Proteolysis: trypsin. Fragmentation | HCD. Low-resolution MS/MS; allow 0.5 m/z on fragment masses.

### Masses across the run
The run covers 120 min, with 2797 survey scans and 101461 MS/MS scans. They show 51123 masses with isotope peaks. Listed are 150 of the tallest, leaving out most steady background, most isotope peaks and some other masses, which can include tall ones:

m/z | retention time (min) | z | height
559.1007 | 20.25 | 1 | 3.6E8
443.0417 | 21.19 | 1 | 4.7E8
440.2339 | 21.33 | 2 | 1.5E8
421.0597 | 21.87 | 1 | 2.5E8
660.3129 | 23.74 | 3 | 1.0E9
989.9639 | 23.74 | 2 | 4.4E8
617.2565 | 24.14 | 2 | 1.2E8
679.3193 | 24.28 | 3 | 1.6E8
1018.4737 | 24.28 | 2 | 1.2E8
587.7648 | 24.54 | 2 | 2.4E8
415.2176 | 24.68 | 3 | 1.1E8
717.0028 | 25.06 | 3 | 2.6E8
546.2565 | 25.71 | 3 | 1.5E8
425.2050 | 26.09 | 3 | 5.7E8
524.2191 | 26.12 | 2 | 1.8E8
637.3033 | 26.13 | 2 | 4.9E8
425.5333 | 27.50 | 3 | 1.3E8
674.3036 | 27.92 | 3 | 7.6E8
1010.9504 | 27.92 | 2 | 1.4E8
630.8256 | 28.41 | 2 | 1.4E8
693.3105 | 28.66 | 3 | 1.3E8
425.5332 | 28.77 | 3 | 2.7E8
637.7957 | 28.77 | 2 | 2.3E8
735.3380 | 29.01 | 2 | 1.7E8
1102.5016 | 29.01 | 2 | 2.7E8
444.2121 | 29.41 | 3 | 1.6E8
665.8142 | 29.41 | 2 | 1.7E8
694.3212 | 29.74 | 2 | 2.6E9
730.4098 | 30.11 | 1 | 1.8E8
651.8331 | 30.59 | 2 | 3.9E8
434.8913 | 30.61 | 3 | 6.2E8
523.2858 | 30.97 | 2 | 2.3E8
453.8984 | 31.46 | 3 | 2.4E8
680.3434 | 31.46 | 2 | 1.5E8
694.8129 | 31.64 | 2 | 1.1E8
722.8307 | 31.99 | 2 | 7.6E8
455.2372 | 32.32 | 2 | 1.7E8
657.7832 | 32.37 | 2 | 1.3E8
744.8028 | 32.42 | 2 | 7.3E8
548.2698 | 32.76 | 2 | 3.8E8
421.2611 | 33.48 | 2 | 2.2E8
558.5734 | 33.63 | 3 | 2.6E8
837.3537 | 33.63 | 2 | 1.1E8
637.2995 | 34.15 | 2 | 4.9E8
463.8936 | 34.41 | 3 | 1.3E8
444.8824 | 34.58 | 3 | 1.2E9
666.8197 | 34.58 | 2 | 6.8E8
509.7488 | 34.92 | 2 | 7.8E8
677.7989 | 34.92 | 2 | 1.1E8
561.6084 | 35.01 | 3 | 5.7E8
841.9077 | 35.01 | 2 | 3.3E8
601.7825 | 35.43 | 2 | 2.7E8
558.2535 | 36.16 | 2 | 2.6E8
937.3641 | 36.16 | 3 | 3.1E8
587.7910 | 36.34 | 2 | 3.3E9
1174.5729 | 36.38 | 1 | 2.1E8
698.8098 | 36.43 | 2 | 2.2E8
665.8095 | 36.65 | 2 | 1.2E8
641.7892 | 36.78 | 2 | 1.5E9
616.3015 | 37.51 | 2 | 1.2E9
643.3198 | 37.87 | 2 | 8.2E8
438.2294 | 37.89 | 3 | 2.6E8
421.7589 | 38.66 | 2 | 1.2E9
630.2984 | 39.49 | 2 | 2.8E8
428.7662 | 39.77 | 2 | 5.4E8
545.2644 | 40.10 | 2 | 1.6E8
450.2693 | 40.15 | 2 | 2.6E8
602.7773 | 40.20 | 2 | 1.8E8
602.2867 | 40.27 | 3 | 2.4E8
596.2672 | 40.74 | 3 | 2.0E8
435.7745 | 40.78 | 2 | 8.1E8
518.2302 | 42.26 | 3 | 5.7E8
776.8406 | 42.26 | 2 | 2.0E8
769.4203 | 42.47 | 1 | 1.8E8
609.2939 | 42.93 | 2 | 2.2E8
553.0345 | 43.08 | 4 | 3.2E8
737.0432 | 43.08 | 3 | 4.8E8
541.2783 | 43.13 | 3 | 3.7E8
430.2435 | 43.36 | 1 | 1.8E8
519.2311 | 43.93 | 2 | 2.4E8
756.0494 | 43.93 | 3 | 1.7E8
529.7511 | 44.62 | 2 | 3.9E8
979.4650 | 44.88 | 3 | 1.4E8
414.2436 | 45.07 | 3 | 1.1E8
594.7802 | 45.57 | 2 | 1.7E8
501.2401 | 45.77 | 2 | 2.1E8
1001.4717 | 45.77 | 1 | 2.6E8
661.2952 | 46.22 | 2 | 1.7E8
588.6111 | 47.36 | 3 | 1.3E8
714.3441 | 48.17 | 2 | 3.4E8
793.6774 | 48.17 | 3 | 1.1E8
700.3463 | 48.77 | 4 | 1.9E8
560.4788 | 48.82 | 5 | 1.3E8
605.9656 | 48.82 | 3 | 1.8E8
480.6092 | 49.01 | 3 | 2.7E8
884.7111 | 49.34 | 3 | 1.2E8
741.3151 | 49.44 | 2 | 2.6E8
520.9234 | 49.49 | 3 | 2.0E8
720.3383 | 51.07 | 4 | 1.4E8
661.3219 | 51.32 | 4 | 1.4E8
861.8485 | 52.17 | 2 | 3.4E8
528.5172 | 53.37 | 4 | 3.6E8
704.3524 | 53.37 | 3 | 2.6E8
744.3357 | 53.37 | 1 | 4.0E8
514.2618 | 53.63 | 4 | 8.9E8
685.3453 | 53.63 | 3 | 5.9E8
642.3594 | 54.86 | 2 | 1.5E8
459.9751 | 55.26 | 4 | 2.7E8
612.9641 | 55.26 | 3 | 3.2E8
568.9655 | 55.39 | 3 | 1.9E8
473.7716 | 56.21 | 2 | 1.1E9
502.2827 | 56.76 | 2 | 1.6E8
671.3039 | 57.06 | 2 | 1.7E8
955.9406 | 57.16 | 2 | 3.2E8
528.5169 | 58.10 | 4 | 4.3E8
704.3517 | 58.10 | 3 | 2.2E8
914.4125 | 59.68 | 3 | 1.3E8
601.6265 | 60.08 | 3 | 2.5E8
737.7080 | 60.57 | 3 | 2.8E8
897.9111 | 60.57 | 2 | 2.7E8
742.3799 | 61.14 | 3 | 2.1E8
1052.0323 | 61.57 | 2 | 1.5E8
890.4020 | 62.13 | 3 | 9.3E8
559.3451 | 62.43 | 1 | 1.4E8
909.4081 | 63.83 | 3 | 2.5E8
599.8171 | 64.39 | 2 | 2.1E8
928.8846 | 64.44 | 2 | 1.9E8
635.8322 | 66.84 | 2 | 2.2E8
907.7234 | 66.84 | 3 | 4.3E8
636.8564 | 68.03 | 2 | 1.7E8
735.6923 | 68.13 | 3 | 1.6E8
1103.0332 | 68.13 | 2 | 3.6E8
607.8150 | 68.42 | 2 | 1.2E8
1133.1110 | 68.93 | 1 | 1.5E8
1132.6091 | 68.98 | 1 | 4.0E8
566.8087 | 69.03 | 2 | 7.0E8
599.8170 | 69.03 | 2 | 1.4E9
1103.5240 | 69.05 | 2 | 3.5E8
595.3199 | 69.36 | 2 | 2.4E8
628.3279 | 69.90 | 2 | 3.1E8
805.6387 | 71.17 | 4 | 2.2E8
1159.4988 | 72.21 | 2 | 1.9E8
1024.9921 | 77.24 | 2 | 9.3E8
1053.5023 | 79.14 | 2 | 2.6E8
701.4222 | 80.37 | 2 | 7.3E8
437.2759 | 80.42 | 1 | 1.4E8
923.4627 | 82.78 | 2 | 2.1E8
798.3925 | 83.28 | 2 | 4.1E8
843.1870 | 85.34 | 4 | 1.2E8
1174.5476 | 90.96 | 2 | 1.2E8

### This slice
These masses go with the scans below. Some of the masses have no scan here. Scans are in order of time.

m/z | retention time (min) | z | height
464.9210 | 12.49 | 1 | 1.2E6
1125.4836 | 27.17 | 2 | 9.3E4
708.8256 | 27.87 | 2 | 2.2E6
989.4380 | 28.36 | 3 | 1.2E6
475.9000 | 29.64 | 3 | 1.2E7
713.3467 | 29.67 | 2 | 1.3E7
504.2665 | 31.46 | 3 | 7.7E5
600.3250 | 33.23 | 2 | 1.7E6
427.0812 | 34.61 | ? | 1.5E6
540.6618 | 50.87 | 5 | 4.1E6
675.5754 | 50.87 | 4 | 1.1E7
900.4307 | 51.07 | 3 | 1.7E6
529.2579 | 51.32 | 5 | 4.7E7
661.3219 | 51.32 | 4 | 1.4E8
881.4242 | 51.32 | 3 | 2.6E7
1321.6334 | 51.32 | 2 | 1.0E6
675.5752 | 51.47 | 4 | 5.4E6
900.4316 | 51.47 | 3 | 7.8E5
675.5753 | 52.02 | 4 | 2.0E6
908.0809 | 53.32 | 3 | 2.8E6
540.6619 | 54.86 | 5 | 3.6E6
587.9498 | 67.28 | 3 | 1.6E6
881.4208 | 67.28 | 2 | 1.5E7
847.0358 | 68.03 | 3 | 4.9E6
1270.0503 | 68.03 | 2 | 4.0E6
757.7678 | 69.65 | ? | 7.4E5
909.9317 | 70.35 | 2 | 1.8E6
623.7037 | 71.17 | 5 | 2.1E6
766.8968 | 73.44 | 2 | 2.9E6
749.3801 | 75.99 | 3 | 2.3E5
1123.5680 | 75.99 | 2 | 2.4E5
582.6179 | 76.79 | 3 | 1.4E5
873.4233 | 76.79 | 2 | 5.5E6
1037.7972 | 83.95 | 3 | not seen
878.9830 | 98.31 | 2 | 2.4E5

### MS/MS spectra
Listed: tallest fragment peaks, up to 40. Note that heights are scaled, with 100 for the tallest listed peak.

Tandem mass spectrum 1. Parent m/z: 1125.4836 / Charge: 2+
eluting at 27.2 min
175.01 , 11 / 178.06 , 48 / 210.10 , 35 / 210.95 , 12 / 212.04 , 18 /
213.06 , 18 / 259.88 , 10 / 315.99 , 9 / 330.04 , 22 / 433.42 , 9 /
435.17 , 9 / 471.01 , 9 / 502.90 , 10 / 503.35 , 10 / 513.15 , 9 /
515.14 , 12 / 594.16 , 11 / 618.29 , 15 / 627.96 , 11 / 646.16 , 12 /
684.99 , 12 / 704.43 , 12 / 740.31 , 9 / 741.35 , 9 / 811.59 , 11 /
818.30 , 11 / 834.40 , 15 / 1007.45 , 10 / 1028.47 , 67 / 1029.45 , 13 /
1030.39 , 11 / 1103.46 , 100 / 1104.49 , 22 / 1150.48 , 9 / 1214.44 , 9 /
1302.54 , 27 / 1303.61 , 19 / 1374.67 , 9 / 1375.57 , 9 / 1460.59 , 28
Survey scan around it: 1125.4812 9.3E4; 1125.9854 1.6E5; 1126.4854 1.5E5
Peak identities: y1 at 175.01 | b3 at 330.04 | y4 at 503.35 | a6 at 515.14 | y5 at 618.29 | y7 at 834.40 | y10 at 1103.46 | y10 iso1 at 1104.49 | y11-NH3 at 1214.44 | y12 at 1302.54 | y12 iso1 at 1303.61 | y14 at 1460.59
Possible identities:
1. EEAVGGSC(+57.02)SAAQPATSEDAQER, probable

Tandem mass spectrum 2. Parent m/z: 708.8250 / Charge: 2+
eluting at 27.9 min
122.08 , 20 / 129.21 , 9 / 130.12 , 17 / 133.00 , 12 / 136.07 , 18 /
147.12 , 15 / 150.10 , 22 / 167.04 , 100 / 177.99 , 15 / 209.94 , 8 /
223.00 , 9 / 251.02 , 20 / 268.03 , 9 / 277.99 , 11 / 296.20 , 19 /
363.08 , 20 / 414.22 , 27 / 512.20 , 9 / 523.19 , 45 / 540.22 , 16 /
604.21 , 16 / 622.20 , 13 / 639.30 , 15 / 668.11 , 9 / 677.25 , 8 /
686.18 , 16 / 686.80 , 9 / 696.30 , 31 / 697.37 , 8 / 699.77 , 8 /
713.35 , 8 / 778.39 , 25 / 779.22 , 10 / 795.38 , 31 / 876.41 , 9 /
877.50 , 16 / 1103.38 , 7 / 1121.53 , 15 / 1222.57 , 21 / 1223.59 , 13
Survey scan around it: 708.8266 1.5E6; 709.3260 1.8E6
Peak identities: y1-H2O at 129.21 | y1-NH3 at 130.12 | y1 at 147.12 | a1 at 167.04 | a2 at 268.03 | b2-H2O at 277.99 | b2 at 296.20 | y3 at 363.08 | a4 at 512.20 | y4 at 523.19 | b4 at 540.22 | y5-H2O at 604.21 | y5 at 622.20 | b5 at 639.30 | b6 at 696.30 | b6 iso1 at 697.37 | p-H2O 2+ at 699.77 | y7 at 778.39 | y7 iso1 at 779.22 | b7 at 795.38 | b8-H2O at 876.41 | y8 at 877.50 | y10-H2O at 1103.38 | y10 at 1121.53 | y11 at 1222.57 | y11 iso1 at 1223.59
Possible identities:
1. H(+57.02)TEDVGVVC(+57.02)SEK, favoured
2. (+57.02)-HTEDVGVVC(+57.02)SEK, outside chance
Too few site-determining ions to place the modification firmly.

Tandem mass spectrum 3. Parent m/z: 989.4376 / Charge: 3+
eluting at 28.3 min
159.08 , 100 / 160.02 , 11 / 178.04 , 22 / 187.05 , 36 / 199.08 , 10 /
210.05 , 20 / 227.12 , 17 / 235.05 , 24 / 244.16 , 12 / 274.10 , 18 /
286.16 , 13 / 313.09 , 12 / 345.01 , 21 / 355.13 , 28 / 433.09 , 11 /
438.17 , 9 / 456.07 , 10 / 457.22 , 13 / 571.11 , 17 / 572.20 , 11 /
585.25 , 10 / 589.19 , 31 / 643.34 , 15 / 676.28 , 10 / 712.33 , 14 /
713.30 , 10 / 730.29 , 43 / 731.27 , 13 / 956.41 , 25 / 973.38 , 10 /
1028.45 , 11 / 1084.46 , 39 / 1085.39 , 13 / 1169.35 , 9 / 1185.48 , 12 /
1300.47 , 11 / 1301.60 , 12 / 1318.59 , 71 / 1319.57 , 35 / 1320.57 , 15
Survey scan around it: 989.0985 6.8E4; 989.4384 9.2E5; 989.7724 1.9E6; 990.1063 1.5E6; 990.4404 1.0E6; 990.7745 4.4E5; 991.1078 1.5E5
Peak identities: no assignments
Possible identities: unidentified

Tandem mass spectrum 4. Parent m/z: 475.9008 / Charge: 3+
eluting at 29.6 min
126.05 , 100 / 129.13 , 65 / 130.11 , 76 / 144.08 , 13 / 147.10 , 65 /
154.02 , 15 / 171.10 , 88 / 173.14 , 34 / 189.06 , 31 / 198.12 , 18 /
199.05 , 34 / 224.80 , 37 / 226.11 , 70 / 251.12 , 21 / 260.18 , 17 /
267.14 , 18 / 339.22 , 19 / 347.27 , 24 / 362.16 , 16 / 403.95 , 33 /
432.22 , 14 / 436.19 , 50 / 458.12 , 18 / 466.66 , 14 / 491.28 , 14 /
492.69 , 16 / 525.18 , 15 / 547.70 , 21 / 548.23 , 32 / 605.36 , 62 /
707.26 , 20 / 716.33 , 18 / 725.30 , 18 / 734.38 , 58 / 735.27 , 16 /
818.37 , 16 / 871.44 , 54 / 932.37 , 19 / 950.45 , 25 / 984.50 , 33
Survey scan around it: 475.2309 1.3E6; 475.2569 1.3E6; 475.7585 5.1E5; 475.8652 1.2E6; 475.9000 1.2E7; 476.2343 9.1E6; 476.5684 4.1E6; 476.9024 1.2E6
Peak identities: y1-H2O at 129.13 | y1 at 147.10 | a2 at 189.06 | b2-H2O at 199.05 | y2 at 260.18 | y3 at 347.27 | y10 3+ at 403.95 | y7 2+ at 436.19 | b8-H2O 2+ at 466.66 | y8 2+ at 492.69 | y5 at 605.36 | y6-H2O at 716.33 | y6 at 734.38 | y6 iso1 at 735.27 | y7 at 871.44 | b8 at 950.45 | y8 at 984.50
Possible identities:
1. ESPQLHEEESLK, secure

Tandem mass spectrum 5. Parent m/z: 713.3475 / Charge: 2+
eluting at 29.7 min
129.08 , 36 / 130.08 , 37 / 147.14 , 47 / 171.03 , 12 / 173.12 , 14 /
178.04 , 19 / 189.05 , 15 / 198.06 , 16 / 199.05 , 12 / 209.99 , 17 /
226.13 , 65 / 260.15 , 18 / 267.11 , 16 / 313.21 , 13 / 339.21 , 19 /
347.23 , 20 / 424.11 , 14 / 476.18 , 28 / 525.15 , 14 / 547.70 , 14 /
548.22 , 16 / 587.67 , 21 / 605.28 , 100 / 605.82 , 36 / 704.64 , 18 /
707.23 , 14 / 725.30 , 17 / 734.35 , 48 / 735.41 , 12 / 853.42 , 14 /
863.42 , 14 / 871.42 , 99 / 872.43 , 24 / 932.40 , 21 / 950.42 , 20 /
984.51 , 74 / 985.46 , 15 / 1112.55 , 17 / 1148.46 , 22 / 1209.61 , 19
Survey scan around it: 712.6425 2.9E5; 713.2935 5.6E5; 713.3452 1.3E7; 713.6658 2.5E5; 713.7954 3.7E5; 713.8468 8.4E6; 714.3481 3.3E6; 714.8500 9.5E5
Same neutral mass as scan 4, at another charge and at about the same time. The peaks in common include scan 4's b8, y1, y2, y3, y5, y6, y7 and y8.
Peak identities: y1-H2O at 129.08 | y1-NH3 at 130.08 | y1 at 147.14 | a2 at 189.05 | y2 at 260.15 | y3 at 347.23 | b4-H2O at 424.11 | y4 at 476.18 | y5 at 605.28 | p-H2O 2+ at 704.64 | y6 at 734.35 | y6 iso1 at 735.41 | y7-H2O at 853.42 | y7 at 871.42 | y7 iso1 at 872.43 | b8-H2O at 932.40 | b8 at 950.42 | y8 at 984.51 | y8 iso1 at 985.46 | y9 at 1112.55 | b10-H2O at 1148.46 | y10 at 1209.61
Possible identities:
1. ESPQLHEEESLK, secure

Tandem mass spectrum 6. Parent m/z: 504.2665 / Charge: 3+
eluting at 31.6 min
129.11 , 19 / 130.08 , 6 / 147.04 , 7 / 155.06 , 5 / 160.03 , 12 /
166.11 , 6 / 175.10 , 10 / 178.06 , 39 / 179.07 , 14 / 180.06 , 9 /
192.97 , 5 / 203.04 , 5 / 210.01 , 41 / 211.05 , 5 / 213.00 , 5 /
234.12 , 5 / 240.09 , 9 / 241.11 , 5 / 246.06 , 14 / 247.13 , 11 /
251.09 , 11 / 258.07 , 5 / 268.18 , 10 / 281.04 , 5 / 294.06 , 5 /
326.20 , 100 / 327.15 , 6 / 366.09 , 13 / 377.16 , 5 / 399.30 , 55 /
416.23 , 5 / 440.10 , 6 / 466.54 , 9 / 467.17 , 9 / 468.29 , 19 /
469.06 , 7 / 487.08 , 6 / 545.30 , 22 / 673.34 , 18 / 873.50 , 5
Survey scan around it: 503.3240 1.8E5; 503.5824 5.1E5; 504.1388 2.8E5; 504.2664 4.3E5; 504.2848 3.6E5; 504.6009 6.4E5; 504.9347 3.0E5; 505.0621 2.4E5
Peak identities: y1 at 175.10 | b2 at 251.09 | b9 3+ at 366.09 | y3-NH3 at 399.30 | y3 at 416.23 | y11 3+ at 466.54 | y4 at 545.30 | y5 at 673.34 | y7 at 873.50
Possible identities:
1. LHEEESLKEQLR, secure

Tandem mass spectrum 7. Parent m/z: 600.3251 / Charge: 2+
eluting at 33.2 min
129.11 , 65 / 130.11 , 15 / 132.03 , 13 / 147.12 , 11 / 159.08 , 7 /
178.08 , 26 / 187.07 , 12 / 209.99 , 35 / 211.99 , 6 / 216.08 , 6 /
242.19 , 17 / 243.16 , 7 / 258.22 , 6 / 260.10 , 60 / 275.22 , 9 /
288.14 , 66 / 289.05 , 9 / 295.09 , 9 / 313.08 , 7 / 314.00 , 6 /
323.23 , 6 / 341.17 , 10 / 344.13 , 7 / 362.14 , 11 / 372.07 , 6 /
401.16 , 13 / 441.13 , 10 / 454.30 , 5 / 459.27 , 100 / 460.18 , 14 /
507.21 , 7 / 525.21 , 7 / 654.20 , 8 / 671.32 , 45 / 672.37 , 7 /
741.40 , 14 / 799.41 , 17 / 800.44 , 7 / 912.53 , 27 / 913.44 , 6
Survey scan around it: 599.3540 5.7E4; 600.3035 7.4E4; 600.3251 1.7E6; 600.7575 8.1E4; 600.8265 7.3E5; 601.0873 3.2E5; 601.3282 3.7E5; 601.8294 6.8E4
Peak identities: y1-H2O at 129.11 | y1 at 147.12 | imm W at 159.08 | y2-NH3 at 258.22 | a2 at 260.10 | y2 at 275.22 | b2 at 288.14 | y3-H2O at 344.13 | y3 at 362.14 | b3 at 401.16 | y4 at 459.27 | y4 iso1 at 460.18 | y6 at 671.32 | y6 iso1 at 672.37 | b6 at 741.40 | y7 at 799.41 | y7 iso1 at 800.44 | y8 at 912.53 | y8 iso1 at 913.44
Possible identities:
1. TWLKPDPSQK, secure

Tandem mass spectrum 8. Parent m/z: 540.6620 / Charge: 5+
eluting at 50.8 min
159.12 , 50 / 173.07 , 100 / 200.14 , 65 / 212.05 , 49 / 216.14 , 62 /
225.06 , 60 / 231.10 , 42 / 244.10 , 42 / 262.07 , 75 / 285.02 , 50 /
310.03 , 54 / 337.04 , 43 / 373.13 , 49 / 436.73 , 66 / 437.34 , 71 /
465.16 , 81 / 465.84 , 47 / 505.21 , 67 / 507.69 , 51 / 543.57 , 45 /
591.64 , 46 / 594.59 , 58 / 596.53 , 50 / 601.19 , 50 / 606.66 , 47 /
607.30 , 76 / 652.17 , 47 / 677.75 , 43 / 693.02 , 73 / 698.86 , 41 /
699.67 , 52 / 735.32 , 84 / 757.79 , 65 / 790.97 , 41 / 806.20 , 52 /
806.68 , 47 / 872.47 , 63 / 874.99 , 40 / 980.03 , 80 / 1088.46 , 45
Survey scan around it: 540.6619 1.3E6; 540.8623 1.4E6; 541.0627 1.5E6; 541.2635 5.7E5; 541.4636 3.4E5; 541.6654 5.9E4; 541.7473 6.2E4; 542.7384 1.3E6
Peak identities: no assignments
Possible identities: no confident match

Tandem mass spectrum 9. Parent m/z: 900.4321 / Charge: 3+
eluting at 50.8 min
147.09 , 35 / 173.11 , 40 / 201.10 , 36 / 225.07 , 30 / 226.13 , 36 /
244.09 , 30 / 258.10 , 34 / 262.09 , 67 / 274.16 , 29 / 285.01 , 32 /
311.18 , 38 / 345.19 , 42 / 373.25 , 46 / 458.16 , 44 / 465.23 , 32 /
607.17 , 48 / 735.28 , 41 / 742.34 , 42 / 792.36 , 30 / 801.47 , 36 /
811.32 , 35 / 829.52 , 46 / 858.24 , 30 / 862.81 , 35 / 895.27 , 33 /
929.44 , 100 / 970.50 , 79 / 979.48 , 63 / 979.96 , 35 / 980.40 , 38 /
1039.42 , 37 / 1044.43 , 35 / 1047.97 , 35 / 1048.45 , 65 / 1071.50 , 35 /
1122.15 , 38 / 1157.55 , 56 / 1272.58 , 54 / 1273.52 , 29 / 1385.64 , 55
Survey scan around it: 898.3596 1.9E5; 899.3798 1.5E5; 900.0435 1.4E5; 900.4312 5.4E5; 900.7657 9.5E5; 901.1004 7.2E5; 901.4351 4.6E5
Peak identities: y1 at 147.09 | a2 at 173.11 | b2 at 201.10 | y2-H2O at 244.09 | y2 at 262.09 | b3-H2O at 311.18 | b4 at 458.16 | y7 2+ at 465.23 | y5 at 607.17 | y6 at 735.28 | b6 at 742.34 | b7-H2O at 811.32 | y21 3+ at 862.81 | y7 at 929.44 | y16 2+ at 979.48 | y8 at 1044.43 | y17 2+ at 1048.45 | b9 at 1071.50 | y9 at 1157.55 | y10 at 1272.58 | y10 iso1 at 1273.52 | y11 at 1385.64
Possible identities:
1. LSQEFHSLEDKLDLDH(+57.02)KSEEDK, uncertain
2. LSQEFHSLEDKLDLDHK(+57.02)SEEDK, outside chance
Too few site-determining ions to place the modification firmly.

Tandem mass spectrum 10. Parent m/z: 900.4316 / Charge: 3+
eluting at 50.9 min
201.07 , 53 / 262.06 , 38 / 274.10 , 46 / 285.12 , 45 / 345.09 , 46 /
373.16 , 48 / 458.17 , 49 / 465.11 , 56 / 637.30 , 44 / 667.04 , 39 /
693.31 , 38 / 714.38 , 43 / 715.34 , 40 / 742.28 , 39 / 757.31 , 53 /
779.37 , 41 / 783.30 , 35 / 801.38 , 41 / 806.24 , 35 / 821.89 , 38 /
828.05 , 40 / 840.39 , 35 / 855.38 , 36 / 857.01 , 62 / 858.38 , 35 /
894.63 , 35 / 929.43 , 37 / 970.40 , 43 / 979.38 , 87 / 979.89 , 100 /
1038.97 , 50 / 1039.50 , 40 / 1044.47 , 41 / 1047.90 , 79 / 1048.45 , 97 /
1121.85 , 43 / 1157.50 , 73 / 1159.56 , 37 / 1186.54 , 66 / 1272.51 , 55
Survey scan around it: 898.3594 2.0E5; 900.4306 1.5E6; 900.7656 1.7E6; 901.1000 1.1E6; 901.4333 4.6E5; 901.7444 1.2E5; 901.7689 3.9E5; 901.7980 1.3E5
Peak identities: b2 at 201.07 | y2 at 262.06 | b4 at 458.17 | y11 2+ at 693.31 | b12 2+ at 714.38 | b6 at 742.28 | y12 2+ at 757.31 | p-H2O 3+ at 894.63 | y7 at 929.43 | y16 2+ at 979.89 | y8 at 1044.47 | y17 2+ at 1048.45 | y18 2+ at 1121.85 | y9 at 1157.50 | b10 at 1186.54 | y10 at 1272.51
Possible identities:
1. LSQEFHSLEDKLDLDH(+57.02)KSEEDK, uncertain
2. LSQEFHSLEDKLDLDHKSE(+57.02)EDK, outside chance
3. LSQEFHSLEDKLDLDHK(+57.02)SEEDK, outside chance
Too few site-determining ions to place the modification firmly.

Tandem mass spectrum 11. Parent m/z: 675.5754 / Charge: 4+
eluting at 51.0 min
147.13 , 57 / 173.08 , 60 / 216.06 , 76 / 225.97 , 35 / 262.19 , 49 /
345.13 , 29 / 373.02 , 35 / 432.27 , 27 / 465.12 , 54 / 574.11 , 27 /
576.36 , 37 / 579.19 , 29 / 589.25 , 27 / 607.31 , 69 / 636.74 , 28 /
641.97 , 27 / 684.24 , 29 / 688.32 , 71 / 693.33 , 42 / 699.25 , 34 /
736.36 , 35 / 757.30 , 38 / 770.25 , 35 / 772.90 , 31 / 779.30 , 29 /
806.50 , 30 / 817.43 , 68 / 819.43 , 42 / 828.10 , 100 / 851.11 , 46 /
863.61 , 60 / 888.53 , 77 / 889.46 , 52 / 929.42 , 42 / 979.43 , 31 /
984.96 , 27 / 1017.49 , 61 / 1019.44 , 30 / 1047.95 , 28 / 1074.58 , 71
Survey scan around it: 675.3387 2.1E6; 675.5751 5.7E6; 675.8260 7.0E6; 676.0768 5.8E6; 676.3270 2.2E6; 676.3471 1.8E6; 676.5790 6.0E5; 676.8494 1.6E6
Peak identities: y1 at 147.13 | a2 at 173.08 | y2 at 262.19 | y9 2+ at 579.19 | y5-H2O at 589.25 | y5 at 607.31 | y10 2+ at 636.74 | y11-H2O 2+ at 684.24 | y11 2+ at 693.33 | y17 3+ at 699.25 | y12 2+ at 757.30 | y7 at 929.42 | y16 2+ at 979.43 | y17 2+ at 1047.95
Possible identities:
1. LSQEFHSLEDKLDLDH(+57.02)KSEEDK, uncertain
2. LSQEFHSLEDKLDLDHK(+57.02)SEEDK, outside chance
Too few site-determining ions to place the modification firmly.

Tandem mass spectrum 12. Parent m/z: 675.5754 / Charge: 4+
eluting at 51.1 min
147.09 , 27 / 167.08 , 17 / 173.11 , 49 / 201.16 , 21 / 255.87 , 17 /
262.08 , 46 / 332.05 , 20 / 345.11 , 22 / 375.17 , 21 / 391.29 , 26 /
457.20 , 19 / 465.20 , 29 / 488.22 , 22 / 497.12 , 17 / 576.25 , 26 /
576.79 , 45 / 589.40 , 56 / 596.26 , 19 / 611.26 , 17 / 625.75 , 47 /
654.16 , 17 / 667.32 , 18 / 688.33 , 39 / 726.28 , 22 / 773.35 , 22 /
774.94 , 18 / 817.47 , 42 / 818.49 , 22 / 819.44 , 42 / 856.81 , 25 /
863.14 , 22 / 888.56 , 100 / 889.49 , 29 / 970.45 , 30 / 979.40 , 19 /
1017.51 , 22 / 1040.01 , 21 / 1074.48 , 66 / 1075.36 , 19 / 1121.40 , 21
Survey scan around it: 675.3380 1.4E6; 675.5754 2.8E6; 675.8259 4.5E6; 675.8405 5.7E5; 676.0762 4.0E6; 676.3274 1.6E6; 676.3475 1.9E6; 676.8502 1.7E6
Peak identities: no assignments
Possible identities: no peptide assigned

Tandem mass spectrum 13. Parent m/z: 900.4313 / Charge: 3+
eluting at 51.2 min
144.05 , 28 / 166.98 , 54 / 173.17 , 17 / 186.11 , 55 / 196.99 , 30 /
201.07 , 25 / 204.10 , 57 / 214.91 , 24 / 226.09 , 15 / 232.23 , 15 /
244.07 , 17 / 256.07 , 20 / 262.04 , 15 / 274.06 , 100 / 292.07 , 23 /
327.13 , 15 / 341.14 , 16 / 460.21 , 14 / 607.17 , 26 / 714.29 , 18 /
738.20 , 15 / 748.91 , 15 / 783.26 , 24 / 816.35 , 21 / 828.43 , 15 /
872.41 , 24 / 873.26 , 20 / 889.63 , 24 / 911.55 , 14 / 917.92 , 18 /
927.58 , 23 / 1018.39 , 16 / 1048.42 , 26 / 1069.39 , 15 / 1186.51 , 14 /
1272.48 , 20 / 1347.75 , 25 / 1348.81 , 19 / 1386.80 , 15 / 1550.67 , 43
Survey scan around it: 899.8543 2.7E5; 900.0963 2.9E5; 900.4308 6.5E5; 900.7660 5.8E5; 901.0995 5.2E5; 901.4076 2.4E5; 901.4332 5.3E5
Peak identities: a2 at 173.17 | b2 at 201.07 | y2-H2O at 244.07 | y2 at 262.04 | y5 at 607.17 | b12 2+ or a6 at 714.29 | b14 2+ at 828.43 | y7 at 872.41 | y17 2+ at 1048.42 | b10 at 1186.51 | y10 at 1272.48
Possible identities:
1. LSQEFHSLEDKLDLD(+57.02)HKSEEDK, outside chance
2. LSQEFHSLEDKLD(+57.02)LDHKSEEDK, outside chance
3. LSQEFHSLEDKLDLDH(+57.02)KSEEDK, outside chance
Too few site-determining ions to place the modification firmly.

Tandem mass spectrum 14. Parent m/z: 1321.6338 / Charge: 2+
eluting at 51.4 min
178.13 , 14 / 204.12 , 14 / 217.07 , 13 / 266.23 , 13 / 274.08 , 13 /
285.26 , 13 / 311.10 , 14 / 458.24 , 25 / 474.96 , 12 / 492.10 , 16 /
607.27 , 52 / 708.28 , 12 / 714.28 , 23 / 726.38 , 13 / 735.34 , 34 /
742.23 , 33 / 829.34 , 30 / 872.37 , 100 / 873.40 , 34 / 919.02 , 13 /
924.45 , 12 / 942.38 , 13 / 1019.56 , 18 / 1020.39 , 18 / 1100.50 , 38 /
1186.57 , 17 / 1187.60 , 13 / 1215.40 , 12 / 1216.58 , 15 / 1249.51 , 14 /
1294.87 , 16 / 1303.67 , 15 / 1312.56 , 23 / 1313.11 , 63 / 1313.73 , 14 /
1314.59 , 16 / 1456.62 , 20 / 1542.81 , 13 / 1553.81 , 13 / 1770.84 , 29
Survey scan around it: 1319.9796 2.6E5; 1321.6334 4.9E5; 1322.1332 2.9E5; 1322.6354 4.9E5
Peak identities: b3-H2O at 311.10 | b4 at 458.24 | y5 at 607.27 | a6 or b12 2+ at 714.28 | y6 at 735.34 | b6 at 742.23 | b7 at 829.34 | y7 at 872.37 | y7 iso1 at 873.40 | b8-H2O at 924.45 | b8 at 942.38 | y17 2+ at 1019.56 | y9 at 1100.50 | b10 at 1186.57 | b10 iso1 at 1187.60 | y10 at 1215.40 | p-H2O 2+ at 1312.56 | b11 at 1314.59 | y12 at 1456.62 | b13 at 1542.81 | y13-H2O at 1553.81 | b15 at 1770.84
Possible identities:
1. LSQEFHSLEDKLDLDHKSEEDK, secure

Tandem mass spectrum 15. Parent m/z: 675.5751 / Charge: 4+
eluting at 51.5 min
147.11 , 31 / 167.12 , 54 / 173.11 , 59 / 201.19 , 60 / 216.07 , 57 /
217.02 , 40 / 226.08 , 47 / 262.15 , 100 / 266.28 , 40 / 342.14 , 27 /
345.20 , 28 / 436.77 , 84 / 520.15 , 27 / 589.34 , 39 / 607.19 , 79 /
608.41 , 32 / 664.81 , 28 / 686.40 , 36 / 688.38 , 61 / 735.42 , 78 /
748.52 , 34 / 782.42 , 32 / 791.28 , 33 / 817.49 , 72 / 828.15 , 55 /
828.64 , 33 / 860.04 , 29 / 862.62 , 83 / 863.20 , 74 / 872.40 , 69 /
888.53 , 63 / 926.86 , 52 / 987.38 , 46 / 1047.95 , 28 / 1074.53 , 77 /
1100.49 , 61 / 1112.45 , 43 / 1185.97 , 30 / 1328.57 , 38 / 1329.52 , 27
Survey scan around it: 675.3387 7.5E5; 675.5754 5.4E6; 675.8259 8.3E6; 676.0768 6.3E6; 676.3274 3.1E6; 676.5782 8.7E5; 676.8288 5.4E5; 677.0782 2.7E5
Peak identities: y1 at 147.11 | a2 at 173.11 | b2 at 201.19 | y2 at 262.15 | y7 2+ at 436.77 | y4 at 520.15 | y5 at 607.19 | y11 2+ at 664.81 | b11 2+ at 686.40 | y6 at 735.42 | y19 3+ or b13-H2O 2+ at 791.28 | y7 at 872.40 | y8 at 987.38 | y17 2+ at 1047.95 | y9 at 1100.49 | y19 2+ at 1185.97 | y11 at 1328.57 | y11 iso1 at 1329.52
Possible identities:
1. LSQEFH(+57.02)SLEDKLDLDHKSEEDK, uncertain
2. LSQEFHSLED(+57.02)KLDLDHKSEEDK, outside chance
3. LSQEFHSLE(+57.02)DKLDLDHKSEEDK, outside chance
4. LSQEFHSLEDK(+57.02)LDLDHKSEEDK, outside chance
Too few site-determining ions to place the modification firmly.

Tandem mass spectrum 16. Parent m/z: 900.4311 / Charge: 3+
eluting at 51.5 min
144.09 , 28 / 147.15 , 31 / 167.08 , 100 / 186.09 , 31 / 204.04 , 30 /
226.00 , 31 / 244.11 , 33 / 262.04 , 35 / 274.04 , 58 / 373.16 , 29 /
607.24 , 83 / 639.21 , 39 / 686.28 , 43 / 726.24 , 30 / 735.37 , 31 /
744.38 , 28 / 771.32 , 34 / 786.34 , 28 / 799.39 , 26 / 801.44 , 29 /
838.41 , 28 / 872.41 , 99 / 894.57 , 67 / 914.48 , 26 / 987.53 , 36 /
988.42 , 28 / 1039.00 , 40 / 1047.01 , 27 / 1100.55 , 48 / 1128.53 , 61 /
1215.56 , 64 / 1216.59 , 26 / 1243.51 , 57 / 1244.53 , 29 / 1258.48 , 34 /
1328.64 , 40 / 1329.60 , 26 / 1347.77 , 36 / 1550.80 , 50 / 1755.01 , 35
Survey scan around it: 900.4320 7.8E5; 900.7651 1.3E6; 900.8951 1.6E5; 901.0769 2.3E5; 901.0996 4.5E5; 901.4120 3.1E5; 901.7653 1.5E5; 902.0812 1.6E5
Peak identities: y1 at 147.15 | y2-H2O at 244.11 | y2 at 262.04 | y3-H2O at 373.16 | y5 at 607.24 | b11 2+ at 686.28 | y6 at 735.37 | y13 2+ at 786.34 | b6 at 799.39 | y7 at 872.41 | p-H2O 3+ at 894.57 | b15 2+ at 914.48 | y8 at 987.53 | y8 iso1 at 988.42 | b17 2+ at 1047.01 | y9 at 1100.55 | b9 at 1128.53 | y10 at 1215.56 | y10 iso1 at 1216.59 | b10 at 1243.51 | b10 iso1 at 1244.53 | y11 at 1328.64 | y11 iso1 at 1329.60
Possible identities:
1. LSQEFH(+57.02)SLEDKLDLDHKSEEDK, uncertain
2. LSQE(+57.02)FHSLEDKLDLDHKSEEDK, outside chance
Too few site-determining ions to place the modification firmly.

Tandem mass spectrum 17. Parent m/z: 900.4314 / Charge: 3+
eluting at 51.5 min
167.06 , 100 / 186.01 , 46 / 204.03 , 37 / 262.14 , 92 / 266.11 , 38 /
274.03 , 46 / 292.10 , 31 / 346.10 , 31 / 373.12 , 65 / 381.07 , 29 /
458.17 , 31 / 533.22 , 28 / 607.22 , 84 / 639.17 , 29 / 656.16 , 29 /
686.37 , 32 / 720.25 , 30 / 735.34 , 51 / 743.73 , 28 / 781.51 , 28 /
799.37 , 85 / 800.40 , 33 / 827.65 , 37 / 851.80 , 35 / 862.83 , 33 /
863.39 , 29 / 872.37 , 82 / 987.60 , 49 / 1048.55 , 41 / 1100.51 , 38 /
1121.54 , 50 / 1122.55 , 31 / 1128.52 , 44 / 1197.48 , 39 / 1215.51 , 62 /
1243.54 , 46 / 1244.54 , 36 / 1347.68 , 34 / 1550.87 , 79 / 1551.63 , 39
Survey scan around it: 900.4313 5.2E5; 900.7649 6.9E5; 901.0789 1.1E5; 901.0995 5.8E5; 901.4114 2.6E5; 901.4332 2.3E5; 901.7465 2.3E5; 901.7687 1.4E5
Against scan 14, this peptide measures about 57.02 Da heavier. Shared peaks include that scan's b4, y5, y6, y7, y9 and y10. Shifted by that mass: that scan's b6 to 799.37, b10 to 1243.54.
Peak identities: y2 at 262.14 | b4 at 458.17 | y5 at 607.22 | b11 2+ at 686.37 | y12-NH3 2+ or y12-H2O 2+ at 720.25 | y6 at 735.34 | b6 at 799.37 | b21 3+ at 851.80 | y21 3+ at 862.83 | y7 at 872.37 | y8 at 987.60 | y9 at 1100.51 | y18 2+ at 1121.54 | b9 at 1128.52 | y10 at 1215.51 | b10 at 1243.54 | b10 iso1 at 1244.54
Possible identities:
1. LSQEFH(+57.02)SLEDKLDLDHKSEEDK, favoured

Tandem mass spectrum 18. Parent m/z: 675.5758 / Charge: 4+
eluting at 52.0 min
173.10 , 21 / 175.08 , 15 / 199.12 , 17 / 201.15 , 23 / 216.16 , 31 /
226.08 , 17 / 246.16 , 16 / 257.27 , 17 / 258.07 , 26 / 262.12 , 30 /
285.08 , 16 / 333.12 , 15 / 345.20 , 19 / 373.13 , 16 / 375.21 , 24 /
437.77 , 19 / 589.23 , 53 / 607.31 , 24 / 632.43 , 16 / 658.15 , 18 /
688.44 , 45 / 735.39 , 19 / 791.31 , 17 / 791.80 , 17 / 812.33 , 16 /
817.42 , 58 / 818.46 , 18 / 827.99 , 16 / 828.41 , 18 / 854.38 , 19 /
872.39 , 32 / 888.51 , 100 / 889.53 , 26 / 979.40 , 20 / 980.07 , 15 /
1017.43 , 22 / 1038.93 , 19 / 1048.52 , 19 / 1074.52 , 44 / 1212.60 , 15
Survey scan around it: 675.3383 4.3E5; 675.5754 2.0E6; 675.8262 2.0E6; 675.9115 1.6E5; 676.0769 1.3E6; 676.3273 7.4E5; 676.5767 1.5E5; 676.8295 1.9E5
Peak identities: no assignments
Possible identities: unassigned

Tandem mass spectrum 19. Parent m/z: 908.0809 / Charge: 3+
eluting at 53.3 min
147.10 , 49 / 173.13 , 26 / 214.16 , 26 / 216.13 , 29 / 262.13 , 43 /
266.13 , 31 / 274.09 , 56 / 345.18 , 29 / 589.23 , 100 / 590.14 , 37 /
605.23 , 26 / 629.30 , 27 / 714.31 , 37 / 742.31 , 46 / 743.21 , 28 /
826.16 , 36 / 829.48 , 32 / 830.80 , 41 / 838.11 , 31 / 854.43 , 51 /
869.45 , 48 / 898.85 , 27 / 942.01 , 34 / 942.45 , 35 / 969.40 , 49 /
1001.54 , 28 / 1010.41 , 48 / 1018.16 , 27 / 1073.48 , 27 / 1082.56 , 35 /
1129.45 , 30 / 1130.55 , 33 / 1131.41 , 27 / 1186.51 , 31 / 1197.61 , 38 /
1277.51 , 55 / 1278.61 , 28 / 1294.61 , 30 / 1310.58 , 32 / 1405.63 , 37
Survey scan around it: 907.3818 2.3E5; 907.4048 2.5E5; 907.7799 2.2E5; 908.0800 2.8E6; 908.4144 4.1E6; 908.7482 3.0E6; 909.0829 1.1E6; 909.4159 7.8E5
Against scan 14, this peptide measures about 79.97 Da heavier. The peaks in common include that scan's b6, b7, b8 and b10.
Peak identities: y1 at 147.10 | a2 at 173.13 | y2 at 262.13 | y5-H3PO4 at 589.23 | y5-H3PO4 iso1 at 590.14 | b5 at 605.23 | b12 2+ at 714.31 | b6 at 742.31 | b6 iso1 at 743.21 | y13 2+ at 826.16 | b7 at 829.48 | y7-H3PO4 at 854.43 | y15-H3PO4 2+ at 898.85 | y16-H3PO4 2+ at 942.01 | b8 at 942.45 | y8-H3PO4 at 969.40 | y9-H3PO4 at 1082.56 | b10 at 1186.51 | y19 2+ at 1197.61 | y10-H2O at 1277.51 | y10-H2O iso1 at 1278.61
Possible identities:
1. LSQEFHSLEDKLDLDHKS(+79.97)EEDK, probable

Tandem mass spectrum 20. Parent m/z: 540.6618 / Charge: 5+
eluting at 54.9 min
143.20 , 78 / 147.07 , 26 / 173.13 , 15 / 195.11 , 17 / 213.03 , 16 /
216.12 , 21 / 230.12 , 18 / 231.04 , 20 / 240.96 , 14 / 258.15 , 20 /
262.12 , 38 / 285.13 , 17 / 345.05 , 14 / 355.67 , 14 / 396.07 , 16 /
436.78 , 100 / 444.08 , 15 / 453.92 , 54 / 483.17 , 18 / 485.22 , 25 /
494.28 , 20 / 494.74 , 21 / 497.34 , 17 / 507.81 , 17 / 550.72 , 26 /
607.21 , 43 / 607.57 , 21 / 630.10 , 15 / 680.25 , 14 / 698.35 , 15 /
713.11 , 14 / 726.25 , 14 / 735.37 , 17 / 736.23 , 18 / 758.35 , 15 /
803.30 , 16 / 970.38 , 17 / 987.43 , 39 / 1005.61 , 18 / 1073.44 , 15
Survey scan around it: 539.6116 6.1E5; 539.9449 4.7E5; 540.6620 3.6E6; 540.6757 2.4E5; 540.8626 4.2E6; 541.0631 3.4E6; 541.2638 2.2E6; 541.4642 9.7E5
Peak identities: a1 at 143.20 | y1 at 147.07 | a2 at 230.12 | b2 at 258.15 | y2 at 262.12 | y7 2+ at 436.78 | y8 2+ at 494.28 | y9 2+ at 550.72 | y5 at 607.21 | y17 3+ at 680.25 | b17 3+ at 698.35 | y6 at 735.37 | y8-NH3 at 970.38 | y8 at 987.43
Possible identities:
1. (+57.02)-LSQEFHSLEDKLDLDHKSEEDK, outside chance

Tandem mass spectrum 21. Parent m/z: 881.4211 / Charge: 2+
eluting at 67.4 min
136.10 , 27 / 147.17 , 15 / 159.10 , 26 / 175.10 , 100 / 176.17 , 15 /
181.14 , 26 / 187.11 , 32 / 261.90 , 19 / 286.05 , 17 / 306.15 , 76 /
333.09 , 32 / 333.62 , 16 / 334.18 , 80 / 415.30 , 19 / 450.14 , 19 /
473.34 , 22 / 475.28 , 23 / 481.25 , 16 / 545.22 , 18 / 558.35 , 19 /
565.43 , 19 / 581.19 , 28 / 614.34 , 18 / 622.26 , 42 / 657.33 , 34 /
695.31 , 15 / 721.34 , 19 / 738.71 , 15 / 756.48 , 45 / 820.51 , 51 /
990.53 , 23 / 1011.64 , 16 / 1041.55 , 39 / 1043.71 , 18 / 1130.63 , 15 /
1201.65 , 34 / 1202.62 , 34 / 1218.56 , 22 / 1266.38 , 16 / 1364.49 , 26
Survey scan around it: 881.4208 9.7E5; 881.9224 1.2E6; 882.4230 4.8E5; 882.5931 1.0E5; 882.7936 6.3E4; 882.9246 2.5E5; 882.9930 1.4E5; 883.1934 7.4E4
Peak identities: imm Y at 136.10 | y1 at 147.17 | imm W at 159.10 | a2 at 306.15 | b2 at 334.18 | y4 at 475.28 | y5 at 622.26 | b4 at 657.33 | y6 at 721.34 | y7 at 820.51 | y9 at 990.53 | b8 at 1041.55
Possible identities:
1. FWYC(+57.02)DGIVVM(+15.99)NTLK, secure

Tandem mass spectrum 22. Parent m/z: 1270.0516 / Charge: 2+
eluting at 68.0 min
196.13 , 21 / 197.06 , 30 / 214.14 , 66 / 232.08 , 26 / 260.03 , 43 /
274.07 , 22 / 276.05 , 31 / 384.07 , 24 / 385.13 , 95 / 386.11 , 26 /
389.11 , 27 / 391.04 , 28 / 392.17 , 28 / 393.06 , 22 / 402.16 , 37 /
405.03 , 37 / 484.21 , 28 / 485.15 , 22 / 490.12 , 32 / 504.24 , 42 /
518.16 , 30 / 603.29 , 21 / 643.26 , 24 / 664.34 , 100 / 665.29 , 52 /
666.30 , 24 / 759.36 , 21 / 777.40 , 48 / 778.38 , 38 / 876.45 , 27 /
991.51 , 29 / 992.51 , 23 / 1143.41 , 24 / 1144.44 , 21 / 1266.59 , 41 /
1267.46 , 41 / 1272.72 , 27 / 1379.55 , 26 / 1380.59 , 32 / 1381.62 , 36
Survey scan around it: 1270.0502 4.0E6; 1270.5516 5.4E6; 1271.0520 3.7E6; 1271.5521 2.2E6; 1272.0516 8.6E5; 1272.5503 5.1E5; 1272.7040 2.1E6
Peak identities: a2 at 214.14 | y2 at 260.03 | b3-H2O at 384.07 | b3-NH3 at 385.13 | b3-NH3 iso1 at 386.11 | y3 at 389.11 | b3 at 402.16 | b4-NH3 at 484.21 | y4 at 504.24 | b5-H2O at 643.26 | y5 at 664.34 | y5 iso1 at 665.29 | b6-NH3 or y6-H2O at 759.36 | y6 at 777.40 | y7 at 876.45 | y8 at 991.51 | y8 iso1 at 992.51 | b10-NH3 at 1143.41 | b10-NH3 iso1 at 1144.44 | y10 at 1266.59 | y11 at 1379.55
Possible identities:
1. QIC(+57.02)VC(+57.02)DNGNVLC(+57.02)DDVIC(+57.02)DELK, secure

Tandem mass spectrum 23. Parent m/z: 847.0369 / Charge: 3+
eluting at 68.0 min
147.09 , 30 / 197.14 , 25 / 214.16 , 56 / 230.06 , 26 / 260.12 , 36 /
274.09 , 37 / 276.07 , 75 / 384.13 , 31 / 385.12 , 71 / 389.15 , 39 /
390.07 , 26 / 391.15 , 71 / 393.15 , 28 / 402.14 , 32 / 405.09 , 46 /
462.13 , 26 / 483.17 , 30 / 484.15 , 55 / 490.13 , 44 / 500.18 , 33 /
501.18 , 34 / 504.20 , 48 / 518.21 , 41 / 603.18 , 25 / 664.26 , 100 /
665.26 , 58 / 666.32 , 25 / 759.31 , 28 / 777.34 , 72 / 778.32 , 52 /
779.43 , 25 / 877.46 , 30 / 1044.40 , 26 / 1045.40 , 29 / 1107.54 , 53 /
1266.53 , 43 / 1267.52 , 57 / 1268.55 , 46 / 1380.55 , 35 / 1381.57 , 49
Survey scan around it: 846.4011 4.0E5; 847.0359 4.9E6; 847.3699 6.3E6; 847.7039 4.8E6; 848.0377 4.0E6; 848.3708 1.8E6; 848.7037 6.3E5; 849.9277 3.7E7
The same neutral mass as scan 22, at another charge and at about the same time. Shared peaks include scan 22's b3, y2, y3, y4, y5, y6 and y10.
Peak identities: y1 at 147.09 | a2 at 214.16 | y2 at 260.12 | b3-H2O at 384.13 | b3-NH3 at 385.12 | y3 at 389.15 | b3 at 402.14 | b4-H2O at 483.17 | b4-NH3 at 484.15 | b4 at 501.18 | y4 at 504.20 | y5 at 664.26 | y6-H2O or b6-NH3 at 759.31 | y6 at 777.34 | b9-NH3 at 1044.40 | y10 at 1266.53
Possible identities:
1. QIC(+57.02)VC(+57.02)DNGNVLC(+57.02)DDVIC(+57.02)DELK, probable

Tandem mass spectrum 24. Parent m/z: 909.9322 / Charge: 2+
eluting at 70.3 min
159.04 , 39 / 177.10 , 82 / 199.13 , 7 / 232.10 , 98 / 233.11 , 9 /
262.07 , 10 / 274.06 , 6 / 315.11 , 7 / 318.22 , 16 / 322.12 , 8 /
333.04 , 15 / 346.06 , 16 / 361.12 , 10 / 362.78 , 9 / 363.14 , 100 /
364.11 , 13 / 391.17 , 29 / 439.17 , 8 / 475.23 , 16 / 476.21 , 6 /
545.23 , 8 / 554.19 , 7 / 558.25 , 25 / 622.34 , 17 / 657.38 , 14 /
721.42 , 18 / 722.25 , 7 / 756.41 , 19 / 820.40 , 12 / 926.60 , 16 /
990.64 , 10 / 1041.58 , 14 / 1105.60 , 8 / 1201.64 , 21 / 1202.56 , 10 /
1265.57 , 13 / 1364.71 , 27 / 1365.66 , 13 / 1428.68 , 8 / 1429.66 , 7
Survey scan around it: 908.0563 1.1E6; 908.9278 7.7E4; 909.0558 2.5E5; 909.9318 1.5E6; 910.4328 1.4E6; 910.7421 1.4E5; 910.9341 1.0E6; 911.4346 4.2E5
Against scan 21, this peptide measures about 57.02 Da heavier. The peaks in common include that scan's y4, y5, y6, y7 and y9. Moved by the same mass: scan 21's b2 to 391.17.
Peak identities: imm W at 159.04 | a1 at 177.10 | y3 at 361.12 | a2 at 363.14 | b2 at 391.17 | y4 at 475.23 | y4 iso1 at 476.21 | b3 at 554.19 | y5 at 622.34 | y6 at 721.42 | y6 iso1 at 722.25 | y7 at 820.40 | y9 at 990.64 | y10 at 1105.60 | y11 at 1265.57 | y12 at 1428.68 | y12 iso1 at 1429.66
Possible identities:
1. (+57.02)-FWYC(+57.02)DGIVVM(+15.99)NTLK, favoured

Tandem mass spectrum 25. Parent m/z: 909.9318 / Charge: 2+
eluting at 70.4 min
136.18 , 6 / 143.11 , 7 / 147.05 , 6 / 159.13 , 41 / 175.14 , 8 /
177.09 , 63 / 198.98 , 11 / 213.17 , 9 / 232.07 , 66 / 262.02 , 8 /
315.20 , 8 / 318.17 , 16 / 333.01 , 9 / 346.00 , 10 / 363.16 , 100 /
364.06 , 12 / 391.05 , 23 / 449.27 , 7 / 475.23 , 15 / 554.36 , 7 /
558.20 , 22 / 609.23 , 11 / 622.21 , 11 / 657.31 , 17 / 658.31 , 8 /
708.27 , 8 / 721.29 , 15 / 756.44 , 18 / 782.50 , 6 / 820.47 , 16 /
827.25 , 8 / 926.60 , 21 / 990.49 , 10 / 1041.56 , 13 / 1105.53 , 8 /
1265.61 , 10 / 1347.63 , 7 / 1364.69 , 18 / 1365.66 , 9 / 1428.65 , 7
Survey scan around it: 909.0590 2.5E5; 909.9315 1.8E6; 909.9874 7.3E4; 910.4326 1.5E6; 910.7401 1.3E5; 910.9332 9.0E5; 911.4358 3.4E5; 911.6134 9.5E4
Relative to scan 21, this peptide measures about 57.02 Da heavier. Recurring here: that scan's y1, y4, y5, y6, y7 and y9. Moved by the same mass: scan 21's b2 to 391.05.
Peak identities: imm Y at 136.18 | y1 at 147.05 | imm W at 159.13 | a1 at 177.09 | a2 at 363.16 | b2 at 391.05 | y4 at 475.23 | b3 at 554.36 | y5 at 622.21 | y6 at 721.29 | y7 at 820.47 | y9 at 990.49 | y10 at 1105.53 | y11 at 1265.61 | y12 at 1428.65
Possible identities:
1. (+57.02)-FWYC(+57.02)DGIVVM(+15.99)NTLK, favoured

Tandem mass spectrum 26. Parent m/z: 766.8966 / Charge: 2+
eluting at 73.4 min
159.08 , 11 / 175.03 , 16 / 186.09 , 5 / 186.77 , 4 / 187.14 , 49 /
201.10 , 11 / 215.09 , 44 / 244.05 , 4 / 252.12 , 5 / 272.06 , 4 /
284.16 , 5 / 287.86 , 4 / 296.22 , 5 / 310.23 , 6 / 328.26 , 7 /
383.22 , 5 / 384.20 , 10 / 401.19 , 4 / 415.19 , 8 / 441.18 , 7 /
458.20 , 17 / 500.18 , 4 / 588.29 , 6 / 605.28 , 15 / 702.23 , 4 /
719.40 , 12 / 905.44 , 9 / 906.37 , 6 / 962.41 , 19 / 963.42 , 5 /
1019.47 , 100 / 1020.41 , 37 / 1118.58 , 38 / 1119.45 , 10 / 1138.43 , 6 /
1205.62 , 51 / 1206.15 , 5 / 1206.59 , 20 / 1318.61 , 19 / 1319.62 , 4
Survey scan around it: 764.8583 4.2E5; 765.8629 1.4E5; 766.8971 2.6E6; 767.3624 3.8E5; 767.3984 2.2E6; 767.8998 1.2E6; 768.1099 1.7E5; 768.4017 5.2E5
Peak identities: imm W at 159.08 | y1 at 175.03 | a2 at 187.14 | b2 at 215.09 | b3-H2O at 310.23 | b3 at 328.26 | y3-H2O at 383.22 | y3-NH3 at 384.20 | y3 at 401.19 | b4 at 415.19 | y4-NH3 at 441.18 | y4 at 458.20 | y5-NH3 at 588.29 | y5 at 605.28 | y6-NH3 at 702.23 | y6 at 719.40 | y7 at 905.44 | y7 iso1 at 906.37 | y8 at 962.41 | y8 iso1 at 963.42 | y9 at 1019.47 | y9 iso1 at 1020.41 | y10 at 1118.58 | y10 iso1 at 1119.45 | y11 at 1205.62 | y12 at 1318.61 | y12 iso1 at 1319.62
Possible identities:
1. TLLSVGGWNFGPER, secure

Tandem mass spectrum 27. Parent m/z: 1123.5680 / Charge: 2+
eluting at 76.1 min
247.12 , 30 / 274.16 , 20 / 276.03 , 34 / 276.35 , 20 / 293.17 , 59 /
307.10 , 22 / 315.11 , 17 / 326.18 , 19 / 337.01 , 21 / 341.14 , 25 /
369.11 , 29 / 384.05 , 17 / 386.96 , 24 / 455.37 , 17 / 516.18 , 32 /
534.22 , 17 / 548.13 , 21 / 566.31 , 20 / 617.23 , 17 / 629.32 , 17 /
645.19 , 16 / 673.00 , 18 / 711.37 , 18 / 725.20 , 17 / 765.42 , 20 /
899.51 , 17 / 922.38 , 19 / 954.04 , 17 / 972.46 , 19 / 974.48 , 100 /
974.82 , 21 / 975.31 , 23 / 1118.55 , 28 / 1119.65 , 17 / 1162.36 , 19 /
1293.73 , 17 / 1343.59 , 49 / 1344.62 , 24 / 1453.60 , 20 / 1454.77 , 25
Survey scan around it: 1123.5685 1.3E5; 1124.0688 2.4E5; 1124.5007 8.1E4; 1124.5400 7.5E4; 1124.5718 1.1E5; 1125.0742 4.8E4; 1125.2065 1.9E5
Peak identities: b3 at 274.16 | y2 at 307.10 | b4-H2O at 369.11 | b4 at 386.96 | b5-H2O at 516.18 | b5 at 534.22 | b6-NH3 at 645.19 | a9 at 972.46 | y8 at 974.48 | y10 at 1118.55 | y10 iso1 at 1119.65 | y12 at 1343.59 | y12 iso1 at 1344.62 | y13-H2O at 1453.60 | y13-NH3 at 1454.77
Possible identities:
1. ESGLFQIQPQGSPPFLVNC(+57.02)K, probable

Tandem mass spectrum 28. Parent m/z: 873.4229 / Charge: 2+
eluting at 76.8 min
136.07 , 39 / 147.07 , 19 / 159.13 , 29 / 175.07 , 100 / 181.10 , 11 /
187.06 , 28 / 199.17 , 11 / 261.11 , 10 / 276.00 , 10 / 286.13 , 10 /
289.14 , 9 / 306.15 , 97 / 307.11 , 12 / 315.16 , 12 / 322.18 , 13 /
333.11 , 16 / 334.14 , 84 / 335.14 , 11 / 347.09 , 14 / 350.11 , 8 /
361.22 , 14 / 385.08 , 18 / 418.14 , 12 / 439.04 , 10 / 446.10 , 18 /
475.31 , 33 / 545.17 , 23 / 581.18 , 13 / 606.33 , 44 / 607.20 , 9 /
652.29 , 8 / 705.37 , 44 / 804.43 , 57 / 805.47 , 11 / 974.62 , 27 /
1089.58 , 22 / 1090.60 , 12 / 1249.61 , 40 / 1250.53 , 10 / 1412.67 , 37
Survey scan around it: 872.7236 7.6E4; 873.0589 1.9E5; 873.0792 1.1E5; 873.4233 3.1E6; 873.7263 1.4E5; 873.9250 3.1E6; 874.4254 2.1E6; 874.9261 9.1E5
Against scan 21, the neutral mass is about 16.00 Da lighter. Shared peaks include scan 21's b2, y1 and y4. Shifted by that mass: that scan's y5 to 606.33, y6 to 705.37, y7 to 804.43, y9 to 974.62.
Peak identities: imm Y at 136.07 | y1 at 147.07 | imm W at 159.13 | a2 at 306.15 | b2 at 334.14 | y3 at 361.22 | y4 at 475.31 | y10 2+ at 545.17 | y5 at 606.33 | y5 iso1 at 607.20 | y6 at 705.37 | y7 at 804.43 | y7 iso1 at 805.47 | y9 at 974.62 | y10 at 1089.58 | y10 iso1 at 1090.60 | y11 at 1249.61 | y11 iso1 at 1250.53 | y12 at 1412.67
Possible identities:
1. FWYC(+57.02)DGIVVMNTLK, secure

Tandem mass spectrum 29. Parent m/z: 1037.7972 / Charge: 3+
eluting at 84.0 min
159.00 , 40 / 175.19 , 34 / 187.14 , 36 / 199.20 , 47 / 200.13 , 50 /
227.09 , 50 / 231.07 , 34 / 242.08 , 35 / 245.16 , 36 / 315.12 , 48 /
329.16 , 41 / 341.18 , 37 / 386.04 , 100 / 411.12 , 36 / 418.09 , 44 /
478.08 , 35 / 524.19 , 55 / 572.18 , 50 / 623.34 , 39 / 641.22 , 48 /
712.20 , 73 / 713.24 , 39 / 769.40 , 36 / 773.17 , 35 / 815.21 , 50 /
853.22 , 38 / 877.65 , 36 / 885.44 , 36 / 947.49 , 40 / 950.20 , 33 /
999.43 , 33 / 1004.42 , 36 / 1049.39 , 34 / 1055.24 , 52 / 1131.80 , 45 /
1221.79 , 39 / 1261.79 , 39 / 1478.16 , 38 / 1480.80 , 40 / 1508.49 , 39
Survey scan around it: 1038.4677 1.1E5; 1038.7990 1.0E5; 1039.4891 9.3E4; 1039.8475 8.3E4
Peak identities: no assignments
Possible identities: unknown

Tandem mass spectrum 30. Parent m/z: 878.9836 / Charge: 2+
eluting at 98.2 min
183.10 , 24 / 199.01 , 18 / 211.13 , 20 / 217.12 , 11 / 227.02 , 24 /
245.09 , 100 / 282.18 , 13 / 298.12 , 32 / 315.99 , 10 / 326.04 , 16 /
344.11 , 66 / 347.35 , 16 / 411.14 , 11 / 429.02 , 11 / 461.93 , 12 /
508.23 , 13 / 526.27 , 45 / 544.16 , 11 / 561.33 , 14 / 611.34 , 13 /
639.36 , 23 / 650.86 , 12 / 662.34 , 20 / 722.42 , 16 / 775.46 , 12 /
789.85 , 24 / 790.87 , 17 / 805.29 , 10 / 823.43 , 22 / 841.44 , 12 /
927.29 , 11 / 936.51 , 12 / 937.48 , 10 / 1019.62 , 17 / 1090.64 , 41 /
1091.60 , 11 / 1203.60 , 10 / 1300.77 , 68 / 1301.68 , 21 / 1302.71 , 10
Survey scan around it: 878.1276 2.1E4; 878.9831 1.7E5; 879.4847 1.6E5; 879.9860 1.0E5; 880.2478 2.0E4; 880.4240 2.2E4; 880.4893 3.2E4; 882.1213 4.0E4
Peak identities: a2 or y2-NH3 at 217.12 | b2-H2O at 227.02 | b2 at 245.09 | b3 at 344.11 | y3 at 347.35 | a5 at 526.27 | y5 at 561.33 | a6 at 639.36 | y12 2+ at 650.86 | y6 at 662.34 | y7 at 775.46 | y9 at 1019.62 | y10 at 1090.64 | y10 iso1 at 1091.60 | y11 at 1203.60 | y12 at 1300.77 | y12 iso1 at 1301.68
Possible identities:
1. EDVLPLAEDITTILSK, secure

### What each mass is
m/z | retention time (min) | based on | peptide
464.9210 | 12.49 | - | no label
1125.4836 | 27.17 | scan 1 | EEAVGGSC(+57.02)SAAQPATSEDAQER
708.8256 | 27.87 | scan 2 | H(+57.02)TEDVGVVC(+57.02)SEK (site uncertain)
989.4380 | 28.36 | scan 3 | no label
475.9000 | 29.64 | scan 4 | ESPQLHEEESLK
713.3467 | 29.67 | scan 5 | ESPQLHEEESLK
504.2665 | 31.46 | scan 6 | LHEEESLKEQLR
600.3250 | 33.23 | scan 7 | TWLKPDPSQK
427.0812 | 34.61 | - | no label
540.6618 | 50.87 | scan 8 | no label
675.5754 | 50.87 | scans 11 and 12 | LSQEFHSLEDKLDLDH(+57.02)KSEEDK (uncertain)
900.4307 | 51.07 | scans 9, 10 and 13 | LSQEFHSLEDKLDLDH(+57.02)KSEEDK (only a guess)
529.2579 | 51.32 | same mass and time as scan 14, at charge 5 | LSQEFHSLEDKLDLDHKSEEDK
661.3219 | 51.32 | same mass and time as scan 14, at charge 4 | LSQEFHSLEDKLDLDHKSEEDK
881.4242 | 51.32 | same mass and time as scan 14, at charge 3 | LSQEFHSLEDKLDLDHKSEEDK
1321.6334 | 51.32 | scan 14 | LSQEFHSLEDKLDLDHKSEEDK
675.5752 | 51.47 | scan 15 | LSQEFH(+57.02)SLEDKLDLDHKSEEDK (only a guess)
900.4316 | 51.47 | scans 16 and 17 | LSQEFH(+57.02)SLEDKLDLDHKSEEDK (uncertain)
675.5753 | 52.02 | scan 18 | no label
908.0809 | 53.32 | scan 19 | LSQEFHSLEDKLDLDHKS(+79.97)EEDK
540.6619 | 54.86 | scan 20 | (+57.02)-LSQEFHSLEDKLDLDHKSEEDK (only a guess)
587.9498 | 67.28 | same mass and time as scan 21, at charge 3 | FWYC(+57.02)DGIVVM(+15.99)NTLK
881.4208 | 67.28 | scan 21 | FWYC(+57.02)DGIVVM(+15.99)NTLK
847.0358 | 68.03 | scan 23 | QIC(+57.02)VC(+57.02)DNGNVLC(+57.02)DDVIC(+57.02)DELK
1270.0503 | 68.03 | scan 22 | QIC(+57.02)VC(+57.02)DNGNVLC(+57.02)DDVIC(+57.02)DELK
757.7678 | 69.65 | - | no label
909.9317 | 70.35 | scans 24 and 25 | (+57.02)-FWYC(+57.02)DGIVVM(+15.99)NTLK (uncertain)
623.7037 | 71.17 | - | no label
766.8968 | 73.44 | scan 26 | TLLSVGGWNFGPER
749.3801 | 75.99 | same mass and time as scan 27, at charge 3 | ESGLFQIQPQGSPPFLVNC(+57.02)K
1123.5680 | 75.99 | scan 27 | ESGLFQIQPQGSPPFLVNC(+57.02)K
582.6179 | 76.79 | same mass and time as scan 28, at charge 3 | FWYC(+57.02)DGIVVMNTLK
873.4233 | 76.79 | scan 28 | FWYC(+57.02)DGIVVMNTLK
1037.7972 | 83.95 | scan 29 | no label
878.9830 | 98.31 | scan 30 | EDVLPLAEDITTILSK